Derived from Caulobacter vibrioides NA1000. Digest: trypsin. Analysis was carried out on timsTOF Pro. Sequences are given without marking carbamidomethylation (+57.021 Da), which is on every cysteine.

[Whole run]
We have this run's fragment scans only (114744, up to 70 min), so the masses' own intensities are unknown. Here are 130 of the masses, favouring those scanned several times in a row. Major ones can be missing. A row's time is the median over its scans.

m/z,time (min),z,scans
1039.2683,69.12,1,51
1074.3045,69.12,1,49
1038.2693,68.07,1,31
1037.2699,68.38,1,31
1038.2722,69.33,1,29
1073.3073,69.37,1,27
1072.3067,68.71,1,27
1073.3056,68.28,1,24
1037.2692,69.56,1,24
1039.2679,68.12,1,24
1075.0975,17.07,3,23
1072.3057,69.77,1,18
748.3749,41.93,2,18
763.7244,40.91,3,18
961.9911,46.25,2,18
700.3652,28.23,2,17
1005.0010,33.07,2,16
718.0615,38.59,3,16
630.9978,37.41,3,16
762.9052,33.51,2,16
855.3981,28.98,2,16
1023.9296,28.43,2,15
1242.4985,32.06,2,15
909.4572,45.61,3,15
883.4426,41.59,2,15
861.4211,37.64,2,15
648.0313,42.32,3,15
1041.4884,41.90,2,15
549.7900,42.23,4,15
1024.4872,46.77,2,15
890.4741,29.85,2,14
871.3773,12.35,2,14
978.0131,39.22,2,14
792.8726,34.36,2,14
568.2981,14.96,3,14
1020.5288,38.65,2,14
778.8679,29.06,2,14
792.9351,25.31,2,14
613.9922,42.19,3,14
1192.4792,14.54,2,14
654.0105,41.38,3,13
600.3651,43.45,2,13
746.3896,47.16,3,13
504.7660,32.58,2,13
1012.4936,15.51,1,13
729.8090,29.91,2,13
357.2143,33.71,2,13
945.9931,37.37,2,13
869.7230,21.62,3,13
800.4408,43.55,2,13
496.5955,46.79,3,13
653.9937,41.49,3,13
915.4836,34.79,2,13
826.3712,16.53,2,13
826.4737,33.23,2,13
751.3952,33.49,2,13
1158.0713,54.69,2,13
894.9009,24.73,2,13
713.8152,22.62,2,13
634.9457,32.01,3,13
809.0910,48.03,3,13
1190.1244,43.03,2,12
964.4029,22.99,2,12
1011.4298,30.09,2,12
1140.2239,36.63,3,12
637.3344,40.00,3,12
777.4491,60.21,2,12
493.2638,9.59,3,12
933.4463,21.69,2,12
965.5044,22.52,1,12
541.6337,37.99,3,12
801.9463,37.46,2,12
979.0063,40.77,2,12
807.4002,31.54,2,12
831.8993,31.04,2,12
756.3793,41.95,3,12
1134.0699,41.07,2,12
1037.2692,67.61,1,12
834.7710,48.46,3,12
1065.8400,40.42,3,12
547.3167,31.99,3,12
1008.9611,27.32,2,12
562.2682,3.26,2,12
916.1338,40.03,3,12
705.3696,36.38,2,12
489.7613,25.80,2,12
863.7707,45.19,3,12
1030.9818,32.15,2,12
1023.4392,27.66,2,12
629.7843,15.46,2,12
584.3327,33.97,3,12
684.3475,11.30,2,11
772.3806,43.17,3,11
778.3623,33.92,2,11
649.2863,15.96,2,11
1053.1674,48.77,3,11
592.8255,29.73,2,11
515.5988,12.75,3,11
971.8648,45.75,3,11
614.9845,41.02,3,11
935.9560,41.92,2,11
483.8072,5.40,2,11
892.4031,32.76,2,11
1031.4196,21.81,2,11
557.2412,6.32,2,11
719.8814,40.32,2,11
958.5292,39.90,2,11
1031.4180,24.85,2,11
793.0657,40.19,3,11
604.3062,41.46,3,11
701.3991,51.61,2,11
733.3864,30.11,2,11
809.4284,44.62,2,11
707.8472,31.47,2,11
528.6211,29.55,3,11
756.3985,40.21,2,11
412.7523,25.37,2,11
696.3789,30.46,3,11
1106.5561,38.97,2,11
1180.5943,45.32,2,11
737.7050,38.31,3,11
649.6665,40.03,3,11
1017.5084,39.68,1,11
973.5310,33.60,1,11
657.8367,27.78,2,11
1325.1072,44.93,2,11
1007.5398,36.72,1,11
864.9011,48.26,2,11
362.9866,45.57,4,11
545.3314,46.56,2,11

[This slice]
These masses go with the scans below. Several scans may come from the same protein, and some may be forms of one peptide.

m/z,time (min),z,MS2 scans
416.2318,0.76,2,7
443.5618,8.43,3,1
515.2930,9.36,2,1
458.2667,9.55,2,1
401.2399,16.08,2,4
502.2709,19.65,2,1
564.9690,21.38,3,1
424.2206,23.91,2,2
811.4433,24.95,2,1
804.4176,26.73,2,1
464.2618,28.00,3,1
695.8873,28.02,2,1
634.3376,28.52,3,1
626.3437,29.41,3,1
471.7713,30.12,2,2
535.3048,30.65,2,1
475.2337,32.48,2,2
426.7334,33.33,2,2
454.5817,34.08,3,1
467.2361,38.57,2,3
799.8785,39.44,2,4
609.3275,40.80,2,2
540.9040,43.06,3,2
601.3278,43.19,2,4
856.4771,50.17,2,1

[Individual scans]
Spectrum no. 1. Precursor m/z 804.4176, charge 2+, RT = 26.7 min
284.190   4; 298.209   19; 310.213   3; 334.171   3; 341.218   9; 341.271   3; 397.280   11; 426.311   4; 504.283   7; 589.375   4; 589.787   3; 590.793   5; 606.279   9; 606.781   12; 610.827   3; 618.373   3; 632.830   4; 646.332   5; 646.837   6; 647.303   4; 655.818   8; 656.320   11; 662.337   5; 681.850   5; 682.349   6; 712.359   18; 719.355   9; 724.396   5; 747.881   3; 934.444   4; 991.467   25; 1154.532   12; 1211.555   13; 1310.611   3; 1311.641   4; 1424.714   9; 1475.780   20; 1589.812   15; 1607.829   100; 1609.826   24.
First choice: IAIVGYGSQGHAHALN (confidence 99%)
Matched peaks: y6 (662.337), y7 (719.355), y9 (934.444), y10 (991.467), y11 (1154.532), y12 (1211.555), y12++ (606.279), y13 (1310.611), y13++ (655.818), y14++ (712.359), y15++ (747.881), b3 (298.209), b4 (397.280), b13++ (646.332), b14++ (681.850), b15 (1475.780), y13-NH3++ (647.303), precursor (1607.829), internal AIVG (341.218), y12++ 13C (606.781), b13++ 13C (646.837), y13++ 13C (656.320), b14++ 13C (682.349)

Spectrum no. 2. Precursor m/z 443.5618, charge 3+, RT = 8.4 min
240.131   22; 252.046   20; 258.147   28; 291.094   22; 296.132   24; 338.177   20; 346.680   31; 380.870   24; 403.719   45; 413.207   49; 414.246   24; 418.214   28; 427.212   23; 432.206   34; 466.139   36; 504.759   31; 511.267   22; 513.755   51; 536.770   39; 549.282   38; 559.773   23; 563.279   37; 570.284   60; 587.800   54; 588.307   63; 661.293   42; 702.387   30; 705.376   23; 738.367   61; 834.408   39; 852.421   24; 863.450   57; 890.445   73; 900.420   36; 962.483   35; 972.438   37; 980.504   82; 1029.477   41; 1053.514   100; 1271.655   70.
First choice: GPGHTVRGEYQK (confidence 90%)
Matched peaks: y8 (980.504), y10++ (587.800), y11 (1271.655), b6 (549.282), b7 (705.376), y2-NH3 (258.147), b5-H2O (432.206), internal GHT (296.132), internal TVRG (414.246), y10++ 13C (588.307)

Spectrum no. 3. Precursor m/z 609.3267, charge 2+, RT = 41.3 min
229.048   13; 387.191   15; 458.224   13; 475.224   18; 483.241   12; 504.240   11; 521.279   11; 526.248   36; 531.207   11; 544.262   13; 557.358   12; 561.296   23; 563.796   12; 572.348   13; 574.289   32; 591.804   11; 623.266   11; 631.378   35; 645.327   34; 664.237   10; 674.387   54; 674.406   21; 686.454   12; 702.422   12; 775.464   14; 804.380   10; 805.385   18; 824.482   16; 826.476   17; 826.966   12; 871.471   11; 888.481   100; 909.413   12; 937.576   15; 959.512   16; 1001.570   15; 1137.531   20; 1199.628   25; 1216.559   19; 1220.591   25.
First choice: DTIDVLM(ox)VAPK (confidence 99%)
Matched peaks: y5 (561.296), y6 (674.387), y8 (888.481), y9 (1001.570), b5 (544.262), b7 (804.380), y8-CH4SO (824.482), y8-NH3 (871.471), b5-H2O (526.248), internal DVLM(ox) (475.224)

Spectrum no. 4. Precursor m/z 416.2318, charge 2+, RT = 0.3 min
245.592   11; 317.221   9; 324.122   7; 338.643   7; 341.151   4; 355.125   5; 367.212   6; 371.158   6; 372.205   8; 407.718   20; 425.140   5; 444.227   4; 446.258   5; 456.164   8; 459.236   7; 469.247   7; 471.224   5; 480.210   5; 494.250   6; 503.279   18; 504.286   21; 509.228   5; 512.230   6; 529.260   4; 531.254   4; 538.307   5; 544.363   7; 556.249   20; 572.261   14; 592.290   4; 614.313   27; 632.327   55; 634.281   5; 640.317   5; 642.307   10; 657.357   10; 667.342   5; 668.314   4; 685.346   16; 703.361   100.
First choice: KAEGEGLK (confidence 99%)
Matched peaks: y3 (317.221), y4 (446.258), y5 (503.279), y6 (632.327), y7 (703.361), b6 (572.261), b7 (685.346), y6-H2O (614.313), b7-H2O (667.342), b7-NH3 (668.314), a7 (657.357), precursor-NH3++ (407.718)

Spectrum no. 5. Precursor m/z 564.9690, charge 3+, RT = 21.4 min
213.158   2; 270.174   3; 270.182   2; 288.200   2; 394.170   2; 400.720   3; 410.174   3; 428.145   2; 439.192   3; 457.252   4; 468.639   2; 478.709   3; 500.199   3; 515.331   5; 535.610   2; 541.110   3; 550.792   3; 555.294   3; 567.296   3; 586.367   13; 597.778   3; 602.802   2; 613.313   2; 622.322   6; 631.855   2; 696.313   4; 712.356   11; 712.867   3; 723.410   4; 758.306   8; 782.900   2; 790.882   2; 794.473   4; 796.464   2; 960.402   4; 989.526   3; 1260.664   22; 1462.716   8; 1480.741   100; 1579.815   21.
First choice: IVGYGSQGHAHALNLR (confidence 99%)
Matched peaks: y2 (288.200), y4 (515.331), y5 (586.367), y7 (794.473), y12 (1260.664), y13++ (712.356), y14 (1480.741), y15 (1579.815), b2 (213.158), b3 (270.182), y12-NH3++ (622.322), y14-H2O (1462.716)

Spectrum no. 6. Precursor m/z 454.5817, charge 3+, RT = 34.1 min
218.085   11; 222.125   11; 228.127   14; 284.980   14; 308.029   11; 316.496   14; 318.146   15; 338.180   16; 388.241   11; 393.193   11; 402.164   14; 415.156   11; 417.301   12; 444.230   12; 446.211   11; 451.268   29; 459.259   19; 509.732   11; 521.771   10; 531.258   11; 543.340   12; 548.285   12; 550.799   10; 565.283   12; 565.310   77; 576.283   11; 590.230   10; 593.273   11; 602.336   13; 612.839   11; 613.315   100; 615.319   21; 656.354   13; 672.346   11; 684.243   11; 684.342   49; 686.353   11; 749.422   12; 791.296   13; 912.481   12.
First choice: MIRPDALNLYR (confidence 99%)
Matched peaks: y2 (338.180), y3 (451.268), y4 (565.310), y6 (749.422), b5 (613.315), b6 (684.342), y4-NH3 (548.285), y9-NH3++ (550.799), a6 (656.354)

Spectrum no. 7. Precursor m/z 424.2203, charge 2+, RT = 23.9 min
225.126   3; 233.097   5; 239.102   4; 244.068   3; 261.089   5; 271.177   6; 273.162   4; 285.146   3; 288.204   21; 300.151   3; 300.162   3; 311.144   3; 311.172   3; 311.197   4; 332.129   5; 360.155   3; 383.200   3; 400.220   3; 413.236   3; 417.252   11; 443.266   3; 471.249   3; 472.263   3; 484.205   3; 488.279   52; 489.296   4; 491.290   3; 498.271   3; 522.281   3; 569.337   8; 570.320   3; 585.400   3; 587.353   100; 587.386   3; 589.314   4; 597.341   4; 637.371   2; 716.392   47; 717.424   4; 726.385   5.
First choice: MEVAELR (confidence 99%)
Matched peaks: y2 (288.204), y3 (417.252), y4 (488.279), y5 (587.353), y6 (716.392), b2 (261.089), b3 (360.155), y2-NH3 (271.177), y3-NH3 (400.220), y4-NH3 (471.249), y5-H2O (569.337), y5-NH3 (570.320), a2 (233.097), internal VAEL (413.236)

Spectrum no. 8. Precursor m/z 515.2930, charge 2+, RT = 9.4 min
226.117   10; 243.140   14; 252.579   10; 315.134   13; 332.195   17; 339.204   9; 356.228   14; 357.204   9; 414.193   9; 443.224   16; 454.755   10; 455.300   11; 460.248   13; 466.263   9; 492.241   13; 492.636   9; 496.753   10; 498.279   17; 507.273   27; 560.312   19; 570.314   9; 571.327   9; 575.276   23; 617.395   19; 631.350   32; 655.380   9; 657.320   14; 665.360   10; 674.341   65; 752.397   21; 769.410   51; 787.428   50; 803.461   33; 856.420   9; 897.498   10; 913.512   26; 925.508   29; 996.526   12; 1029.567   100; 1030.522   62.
First choice: NKLVDQAKN (confidence 90%)
Matched peaks: y3 (332.195), y4 (460.248), y5 (575.276), y6 (674.341), y7 (787.428), b2 (243.140), b3 (356.228), b4 (455.300), b5 (570.314), b7 (769.410), b8 (897.498), y4-NH3 (443.224), y6-NH3 (657.320), b2-NH3 (226.117), b3-NH3 (339.204), b7-NH3 (752.397), precursor (1029.567), internal VDQA (414.193)

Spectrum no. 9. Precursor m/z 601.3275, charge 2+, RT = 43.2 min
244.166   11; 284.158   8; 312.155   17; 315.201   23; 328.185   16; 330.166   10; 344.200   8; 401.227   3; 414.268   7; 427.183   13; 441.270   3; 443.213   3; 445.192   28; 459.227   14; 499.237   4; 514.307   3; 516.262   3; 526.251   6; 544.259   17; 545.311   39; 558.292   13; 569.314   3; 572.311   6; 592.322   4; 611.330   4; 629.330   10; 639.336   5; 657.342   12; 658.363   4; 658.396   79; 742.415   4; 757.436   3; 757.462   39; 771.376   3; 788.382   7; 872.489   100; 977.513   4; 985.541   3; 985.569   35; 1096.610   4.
Against scan 3, the neutral mass is about 16.00 Da lighter. Shared peaks include scan 3's b5. Shifted by that mass: scan 3's b7 to 788.382, y5 to 545.311, y6 to 658.396, y8 to 872.489, y9 to 985.569.
First choice: DTIDVLMVAPK (confidence 99%)
Matched peaks: y2 (244.166), y3 (315.201), y4 (414.268), y5 (545.311), y6 (658.396), y7 (757.462), y8 (872.489), y9 (985.569), b3 (330.166), b4 (445.192), b5 (544.259), b6 (657.342), b7 (788.382), b3-H2O (312.155), b4-H2O (427.183), b5-H2O (526.251), b6-H2O (639.336), a5 (516.262), precursor-H2O++ (592.322), internal IDV (328.185), internal VLM (344.200), internal IDVL (441.270), internal DVLM (459.227)

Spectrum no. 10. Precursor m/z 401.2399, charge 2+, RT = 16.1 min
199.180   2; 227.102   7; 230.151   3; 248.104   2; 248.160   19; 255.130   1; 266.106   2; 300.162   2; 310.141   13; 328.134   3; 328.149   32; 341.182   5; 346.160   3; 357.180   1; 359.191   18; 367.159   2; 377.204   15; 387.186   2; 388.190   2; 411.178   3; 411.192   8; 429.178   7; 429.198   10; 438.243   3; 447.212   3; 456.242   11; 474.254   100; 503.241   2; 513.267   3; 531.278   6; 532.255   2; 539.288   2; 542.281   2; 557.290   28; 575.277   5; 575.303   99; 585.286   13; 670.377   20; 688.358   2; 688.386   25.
First choice: IITPETK (confidence 99%)
Matched peaks: y2 (248.160), y3 (377.204), y4 (474.254), y5 (575.303), y6 (688.386), y2-H2O (230.151), y3-H2O (359.191), y4-H2O (456.242), y5-H2O (557.290), y6-H2O (670.377), a2 (199.180), internal PE (227.102), internal TPE-H2O (310.141), internal TPE (328.149), internal TPET (429.198)

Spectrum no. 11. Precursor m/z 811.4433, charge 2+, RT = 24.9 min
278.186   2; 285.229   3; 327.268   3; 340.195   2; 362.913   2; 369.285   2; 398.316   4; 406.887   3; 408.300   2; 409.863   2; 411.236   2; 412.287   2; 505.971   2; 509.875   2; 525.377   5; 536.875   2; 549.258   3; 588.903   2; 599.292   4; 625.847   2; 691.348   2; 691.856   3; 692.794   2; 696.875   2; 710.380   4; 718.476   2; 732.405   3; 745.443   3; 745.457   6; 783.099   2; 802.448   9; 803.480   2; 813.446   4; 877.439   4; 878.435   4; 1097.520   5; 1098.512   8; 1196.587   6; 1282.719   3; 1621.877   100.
First choice: KIAIVGYGSQGHAHAL (confidence 90%)
Matched peaks: y3 (340.195), y4 (411.236), y9 (877.439), y11 (1097.520), y11++ (549.258), y12 (1196.587), b5 (525.377), b7 (745.457), b14++ (710.380), b4-H2O (408.300), a3 (285.229), precursor-H2O++ (802.448), precursor (1621.877), y9 13C (878.435)

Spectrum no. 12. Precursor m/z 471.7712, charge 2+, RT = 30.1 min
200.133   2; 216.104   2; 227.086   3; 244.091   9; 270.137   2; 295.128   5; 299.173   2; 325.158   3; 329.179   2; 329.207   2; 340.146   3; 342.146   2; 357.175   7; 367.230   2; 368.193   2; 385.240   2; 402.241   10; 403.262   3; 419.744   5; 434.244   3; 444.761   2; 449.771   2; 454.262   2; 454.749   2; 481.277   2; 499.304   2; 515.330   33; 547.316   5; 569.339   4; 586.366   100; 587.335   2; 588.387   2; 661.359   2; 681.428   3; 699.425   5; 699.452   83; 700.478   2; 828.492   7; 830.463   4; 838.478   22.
First choice: NEIALNIR (confidence 99%)
Matched peaks: y3 (402.241), y4 (515.330), y5 (586.366), y6 (699.452), y7 (828.492), b2 (244.091), b3 (357.175), y5-NH3 (569.339), b3-NH3 (340.146), a3 (329.179), internal ALN (299.173)

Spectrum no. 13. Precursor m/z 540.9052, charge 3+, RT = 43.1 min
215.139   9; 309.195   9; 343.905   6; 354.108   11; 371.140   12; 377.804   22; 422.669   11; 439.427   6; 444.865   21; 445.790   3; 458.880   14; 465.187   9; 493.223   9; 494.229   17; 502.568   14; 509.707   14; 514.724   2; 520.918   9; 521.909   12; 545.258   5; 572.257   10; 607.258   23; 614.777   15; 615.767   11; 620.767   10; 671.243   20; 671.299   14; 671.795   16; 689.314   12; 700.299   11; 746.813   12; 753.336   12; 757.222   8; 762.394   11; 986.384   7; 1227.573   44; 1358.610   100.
First choice: not identified

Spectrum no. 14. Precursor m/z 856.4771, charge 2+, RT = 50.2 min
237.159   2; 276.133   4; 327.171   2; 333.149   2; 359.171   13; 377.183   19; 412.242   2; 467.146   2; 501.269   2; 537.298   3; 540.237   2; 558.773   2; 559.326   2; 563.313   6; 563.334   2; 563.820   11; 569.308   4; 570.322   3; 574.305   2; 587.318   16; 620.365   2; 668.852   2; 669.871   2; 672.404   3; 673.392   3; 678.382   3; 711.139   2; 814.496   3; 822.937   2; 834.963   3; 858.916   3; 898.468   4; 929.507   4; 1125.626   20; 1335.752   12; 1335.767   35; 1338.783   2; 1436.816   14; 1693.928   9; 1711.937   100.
First choice: FGATPLPVDAAALAIER (confidence 90%)
Matched peaks: y6 (672.404), y9 (929.507), y11 (1125.626), y11++ (563.313), y13 (1335.767), y14 (1436.816), b3 (276.133), b4 (377.183), b6 (587.318), b9 (898.468), b4-H2O (359.171), b6-H2O (569.308), a6 (559.326), precursor (1711.937)

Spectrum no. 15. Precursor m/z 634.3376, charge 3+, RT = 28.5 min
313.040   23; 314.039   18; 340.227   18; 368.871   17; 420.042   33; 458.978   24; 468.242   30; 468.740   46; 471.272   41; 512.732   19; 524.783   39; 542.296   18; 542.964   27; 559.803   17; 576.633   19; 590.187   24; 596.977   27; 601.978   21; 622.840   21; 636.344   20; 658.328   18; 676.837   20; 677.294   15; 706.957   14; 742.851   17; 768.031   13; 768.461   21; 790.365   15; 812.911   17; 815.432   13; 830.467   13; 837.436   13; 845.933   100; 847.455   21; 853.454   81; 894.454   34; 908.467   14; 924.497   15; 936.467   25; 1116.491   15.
First choice: LPPGAIHQYAPVDAPGAAR (confidence 90%)
Matched peaks: y5 (471.272), y6 (542.296), y9 (853.454), y10 (924.497), y13++ (676.837), y17++ (845.933), y18++ (894.454), b10++ (524.783), b12++ (622.840), y17-NH3++ (837.436)

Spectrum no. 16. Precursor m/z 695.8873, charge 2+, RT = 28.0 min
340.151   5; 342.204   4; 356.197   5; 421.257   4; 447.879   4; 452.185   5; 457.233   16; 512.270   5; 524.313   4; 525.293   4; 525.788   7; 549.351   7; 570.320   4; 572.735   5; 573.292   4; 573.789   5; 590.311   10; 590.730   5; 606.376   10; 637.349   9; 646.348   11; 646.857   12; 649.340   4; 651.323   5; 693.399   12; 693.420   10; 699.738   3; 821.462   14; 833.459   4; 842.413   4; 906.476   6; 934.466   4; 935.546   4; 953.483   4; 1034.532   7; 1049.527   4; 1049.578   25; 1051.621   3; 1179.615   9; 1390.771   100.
First choice: VLEDIQSGKFVR (confidence 99%)
Matched peaks: y3 (421.257), y4 (549.351), y5 (606.376), y6 (693.399), y7 (821.462), y9 (1049.578), y9++ (525.293), y11++ (646.348), b3 (342.204), b4 (457.233), b5 (570.320), b8 (842.413), y11-H2O++ (637.349), b9-NH3 (953.483), precursor (1390.771)

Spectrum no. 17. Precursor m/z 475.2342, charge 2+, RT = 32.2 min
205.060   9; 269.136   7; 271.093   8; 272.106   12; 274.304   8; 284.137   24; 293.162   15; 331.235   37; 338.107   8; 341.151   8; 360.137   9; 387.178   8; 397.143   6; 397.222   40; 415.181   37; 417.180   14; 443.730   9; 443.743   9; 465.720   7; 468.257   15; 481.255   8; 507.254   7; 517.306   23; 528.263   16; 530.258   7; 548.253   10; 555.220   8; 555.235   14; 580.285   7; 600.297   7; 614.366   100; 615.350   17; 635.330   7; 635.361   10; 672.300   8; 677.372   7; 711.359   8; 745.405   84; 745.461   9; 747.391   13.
First choice: GM(ox)MPWIAK (confidence 98%)
Matched peaks: y3 (331.235), y4 (517.306), y5 (614.366), y6 (745.405), b3-CH4SO (272.106), b5-CH4SO (555.235), internal PWI (397.222), internal MPW (415.181), internal PWIA (468.257), internal MPWI (528.263)

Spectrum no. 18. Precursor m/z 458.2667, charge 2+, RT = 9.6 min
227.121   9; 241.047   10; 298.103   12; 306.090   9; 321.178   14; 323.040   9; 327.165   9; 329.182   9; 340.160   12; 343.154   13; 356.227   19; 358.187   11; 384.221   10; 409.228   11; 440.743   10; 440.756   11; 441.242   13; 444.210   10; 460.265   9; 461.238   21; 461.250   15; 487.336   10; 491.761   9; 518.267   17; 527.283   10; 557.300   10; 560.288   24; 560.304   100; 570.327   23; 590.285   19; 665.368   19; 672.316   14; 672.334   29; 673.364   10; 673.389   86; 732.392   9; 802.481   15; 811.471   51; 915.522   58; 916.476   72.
Relative to scan 8, the neutral mass is about 114.05 Da lighter. Shared peaks include that scan's b3 and b5. Shifted by that mass: scan 8's y7 to 673.389 (y6 here).
First choice: NKLVDQAK (confidence 99%)
Matched peaks: y4 (461.238), y5 (560.304), y6 (673.389), b3 (356.227), b5 (570.327), y3-NH3 (329.182), y4-NH3 (444.210), precursor (915.522)

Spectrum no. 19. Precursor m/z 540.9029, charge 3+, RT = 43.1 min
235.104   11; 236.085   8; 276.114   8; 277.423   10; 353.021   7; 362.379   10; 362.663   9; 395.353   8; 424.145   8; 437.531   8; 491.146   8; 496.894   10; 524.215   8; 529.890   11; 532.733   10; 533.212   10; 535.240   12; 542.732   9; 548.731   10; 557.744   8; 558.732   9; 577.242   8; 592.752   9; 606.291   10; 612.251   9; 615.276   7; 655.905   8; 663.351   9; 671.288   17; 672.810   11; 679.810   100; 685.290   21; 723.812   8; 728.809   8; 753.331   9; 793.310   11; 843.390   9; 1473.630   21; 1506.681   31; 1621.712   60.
First choice: no peptide assigned

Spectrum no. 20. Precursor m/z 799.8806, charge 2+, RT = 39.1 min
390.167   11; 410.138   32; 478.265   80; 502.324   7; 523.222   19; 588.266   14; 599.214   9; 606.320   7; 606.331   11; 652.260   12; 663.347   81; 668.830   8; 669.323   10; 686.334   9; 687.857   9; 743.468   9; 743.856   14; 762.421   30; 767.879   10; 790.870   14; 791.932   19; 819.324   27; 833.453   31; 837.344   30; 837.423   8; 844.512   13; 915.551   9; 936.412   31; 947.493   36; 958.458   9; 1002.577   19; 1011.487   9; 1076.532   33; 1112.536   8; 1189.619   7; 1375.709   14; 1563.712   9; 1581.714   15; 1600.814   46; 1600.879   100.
First choice: DFM(ox)LENAVGQPSFK (confidence 99%)
Matched peaks: y4 (478.265), y5 (606.320), y6 (663.347), y7 (762.421), y8 (833.453), y9 (947.493), y10 (1076.532), y11 (1189.619), y12++ (668.830), b3 (410.138), b4 (523.222), b5 (652.260), b7 (837.344), b8 (936.412), b5-CH4SO (588.266), b7-H2O (819.324), precursor-CH4SO++ (767.879), precursor-H2O++ (790.870), internal M(ox)LE (390.167)

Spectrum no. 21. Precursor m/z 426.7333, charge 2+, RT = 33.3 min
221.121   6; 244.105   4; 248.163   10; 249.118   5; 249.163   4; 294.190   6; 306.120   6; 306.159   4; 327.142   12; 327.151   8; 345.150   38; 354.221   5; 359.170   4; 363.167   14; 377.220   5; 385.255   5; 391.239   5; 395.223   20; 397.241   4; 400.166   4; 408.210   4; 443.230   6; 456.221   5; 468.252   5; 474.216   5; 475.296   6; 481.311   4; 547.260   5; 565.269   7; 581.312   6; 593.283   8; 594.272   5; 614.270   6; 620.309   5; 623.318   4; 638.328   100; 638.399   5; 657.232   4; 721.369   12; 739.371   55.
First choice: LTGWFTK (confidence 99%)
Matched peaks: y2 (248.163), y3 (395.223), y4 (581.312), y5 (638.328), y6 (739.371), y3-H2O (377.220), y5-H2O (620.309), y6-H2O (721.369), internal GW (244.105)

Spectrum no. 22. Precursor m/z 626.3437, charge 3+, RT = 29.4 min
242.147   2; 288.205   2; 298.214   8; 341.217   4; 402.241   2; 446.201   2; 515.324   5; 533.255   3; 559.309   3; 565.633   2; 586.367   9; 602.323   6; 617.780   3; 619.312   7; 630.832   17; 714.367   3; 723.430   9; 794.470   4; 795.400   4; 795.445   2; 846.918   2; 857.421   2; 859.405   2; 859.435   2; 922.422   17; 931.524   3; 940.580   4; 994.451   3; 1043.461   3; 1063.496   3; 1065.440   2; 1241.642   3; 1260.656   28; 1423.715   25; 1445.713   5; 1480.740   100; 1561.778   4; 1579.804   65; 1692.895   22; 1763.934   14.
Against scan 5, this peptide measures about 184.12 Da heavier. Shared peaks include scan 5's y2, y4, y5, y7, y12, y14 and y15.
First choice: IAIVGYGSQGHAHALNLR (confidence 99%)
Matched peaks: y2 (288.205), y3 (402.241), y4 (515.324), y5 (586.367), y6 (723.430), y7 (794.470), y8 (931.524), y11++ (602.323), y12 (1260.656), y12++ (630.832), y13 (1423.715), y14 (1480.740), y15 (1579.804), y16 (1692.895), y17 (1763.934), b3 (298.214), b16++ (795.400), y15-H2O (1561.778), internal LNL (341.217)

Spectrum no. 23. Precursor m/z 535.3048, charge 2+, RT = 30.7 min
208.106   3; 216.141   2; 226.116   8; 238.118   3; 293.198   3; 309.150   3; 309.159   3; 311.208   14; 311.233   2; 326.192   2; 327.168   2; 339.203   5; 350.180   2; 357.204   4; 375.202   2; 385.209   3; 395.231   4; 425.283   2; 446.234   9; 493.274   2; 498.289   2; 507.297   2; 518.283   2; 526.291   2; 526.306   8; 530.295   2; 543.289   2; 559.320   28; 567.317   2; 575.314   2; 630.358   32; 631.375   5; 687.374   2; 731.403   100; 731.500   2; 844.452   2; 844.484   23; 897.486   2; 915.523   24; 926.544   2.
First choice: GPAITALAEAR (confidence 99%)
Matched peaks: y3 (375.202), y4 (446.234), y5 (559.320), y6 (630.358), y7 (731.403), y8 (844.484), y9 (915.523), b3 (226.116), b4 (339.203), y7-H2O++ (357.204), y10-NH3++ (498.289), b3-H2O (208.106), b6-H2O (493.274), a4 (311.208), precursor-H2O++ (526.291), internal ALAE (385.209)

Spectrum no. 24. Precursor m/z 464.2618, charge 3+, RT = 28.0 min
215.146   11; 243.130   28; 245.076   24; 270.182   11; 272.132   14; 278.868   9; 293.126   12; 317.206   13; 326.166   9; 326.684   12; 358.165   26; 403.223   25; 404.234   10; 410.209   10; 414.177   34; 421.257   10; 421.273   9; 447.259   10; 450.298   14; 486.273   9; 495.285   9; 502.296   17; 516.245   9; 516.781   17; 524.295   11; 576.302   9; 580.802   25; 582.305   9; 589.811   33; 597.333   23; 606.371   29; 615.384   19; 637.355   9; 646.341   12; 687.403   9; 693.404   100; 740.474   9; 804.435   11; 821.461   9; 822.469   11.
The same neutral mass as scan 16, in a different charge state and at about the same time. The peaks in common include scan 16's y3, y5, y6 and y7.
First choice: VLEDIQSGKFVR (confidence 99%)
Matched peaks: y3 (421.257), y5 (606.371), y6 (693.404), y7 (821.461), y10++ (589.811), y7-NH3 (804.435), y9-NH3++ (516.781), y10-H2O++ (580.802)

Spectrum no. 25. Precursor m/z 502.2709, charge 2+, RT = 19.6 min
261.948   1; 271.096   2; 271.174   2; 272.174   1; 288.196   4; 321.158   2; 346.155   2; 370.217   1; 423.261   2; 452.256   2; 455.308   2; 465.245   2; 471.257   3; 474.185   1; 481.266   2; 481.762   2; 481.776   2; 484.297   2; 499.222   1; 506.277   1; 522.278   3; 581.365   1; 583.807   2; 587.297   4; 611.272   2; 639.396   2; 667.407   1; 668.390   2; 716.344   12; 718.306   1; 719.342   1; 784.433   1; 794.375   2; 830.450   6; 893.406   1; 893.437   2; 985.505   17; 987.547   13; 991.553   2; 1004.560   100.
First choice: RMEVAELR (confidence 90%)
Matched peaks: b5 (587.297), b6 (716.344), y2-NH3 (271.174), y4-NH3 (471.257)

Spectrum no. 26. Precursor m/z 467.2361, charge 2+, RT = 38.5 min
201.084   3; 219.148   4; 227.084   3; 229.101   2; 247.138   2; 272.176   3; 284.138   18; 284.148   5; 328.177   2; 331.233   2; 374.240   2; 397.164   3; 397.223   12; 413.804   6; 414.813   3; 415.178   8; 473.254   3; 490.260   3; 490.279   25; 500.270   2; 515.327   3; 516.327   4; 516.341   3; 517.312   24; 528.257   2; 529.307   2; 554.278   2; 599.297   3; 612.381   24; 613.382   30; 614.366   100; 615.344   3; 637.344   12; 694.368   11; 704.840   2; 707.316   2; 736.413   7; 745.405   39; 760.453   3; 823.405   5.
Relative to scan 17, the neutral mass is about 16.00 Da lighter. Shared peaks include that scan's y3, y4, y5 and y6.
First choice: GMMPWIAK (confidence 99%)
Matched peaks: y3 (331.233), y4 (517.312), y5 (614.366), y6 (745.405), internal MP (229.101), internal PW (284.138), internal PWI (397.223), internal MPW (415.178)

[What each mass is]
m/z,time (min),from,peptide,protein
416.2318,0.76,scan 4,KAEGEGLK,ilvC
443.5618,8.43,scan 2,GPGHTVRGEYQK,ilvC
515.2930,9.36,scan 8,NKLVDQAKN,ilvC
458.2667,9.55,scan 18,NKLVDQAK,ilvC
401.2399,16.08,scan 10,IITPETK,ilvC
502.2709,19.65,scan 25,RMEVAELR,Uncharacterized protein (A0A0H3C9N2)
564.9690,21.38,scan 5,IVGYGSQGHAHALNLR,ilvC
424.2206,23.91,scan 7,MEVAELR,Uncharacterized protein (A0A0H3C9N2)
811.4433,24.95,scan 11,KIAIVGYGSQGHAHAL,ilvC
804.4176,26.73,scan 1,IAIVGYGSQGHAHALN,ilvC
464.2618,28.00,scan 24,VLEDIQSGKFVR,ilvC
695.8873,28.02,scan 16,VLEDIQSGKFVR,ilvC
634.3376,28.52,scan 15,LPPGAIHQYAPVDAPGAAR,3-deoxy-D-manno-octulosonic acid transferase (Q9ABC8)
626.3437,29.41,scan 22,IAIVGYGSQGHAHALNLR,ilvC
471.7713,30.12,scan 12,NEIALNIR,ilvC
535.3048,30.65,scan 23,GPAITALAEAR,3-deoxy-D-manno-octulosonic acid transferase (Q9ABC8)
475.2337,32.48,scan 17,GM(ox)MPWIAK,ilvC
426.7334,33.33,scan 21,LTGWFTK,Uncharacterized protein (A0A0H3C9N2)
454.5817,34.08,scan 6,MIRPDALNLYR,3-deoxy-D-manno-octulosonic acid transferase (Q9ABC8)
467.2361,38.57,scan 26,GMMPWIAK,ilvC
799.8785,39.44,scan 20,DFM(ox)LENAVGQPSFK,ilvC
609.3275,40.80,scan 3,DTIDVLM(ox)VAPK,ilvC
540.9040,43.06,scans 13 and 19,unknown,-
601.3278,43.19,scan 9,DTIDVLMVAPK,ilvC
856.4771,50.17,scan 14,FGATPLPVDAAALAIER,3-deoxy-D-manno-octulosonic acid transferase (Q9ABC8)

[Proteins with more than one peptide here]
- Scans 1, 2, 3, 4, 5, 8, 9, 10, 11, 12, 16, 17, 18, 20, 22, 24 and 26: 14 peptides of Ketol-acid reductoisomerase (NADP(+)) (ilvC, B8GXW2). These scans cover residues 18-36, 56-63, 92-99, 121-143, 266-272, 278-303 and 323-339 of its 339 residues.
- Scans 6, 14, 15 and 23: 4 peptides of 3-deoxy-D-manno-octulosonic acid transferase (CC_0302, Q9ABC8). These scans cover residues 1-11, 102-120, 211-227 and 271-281 of its 416 residues.
- Scans 7, 21 and 25: 3 peptides of Uncharacterized protein (CCNA_02030, A0A0H3C9N2). These scans cover residues 31-37 and 68-75 of its 131 residues.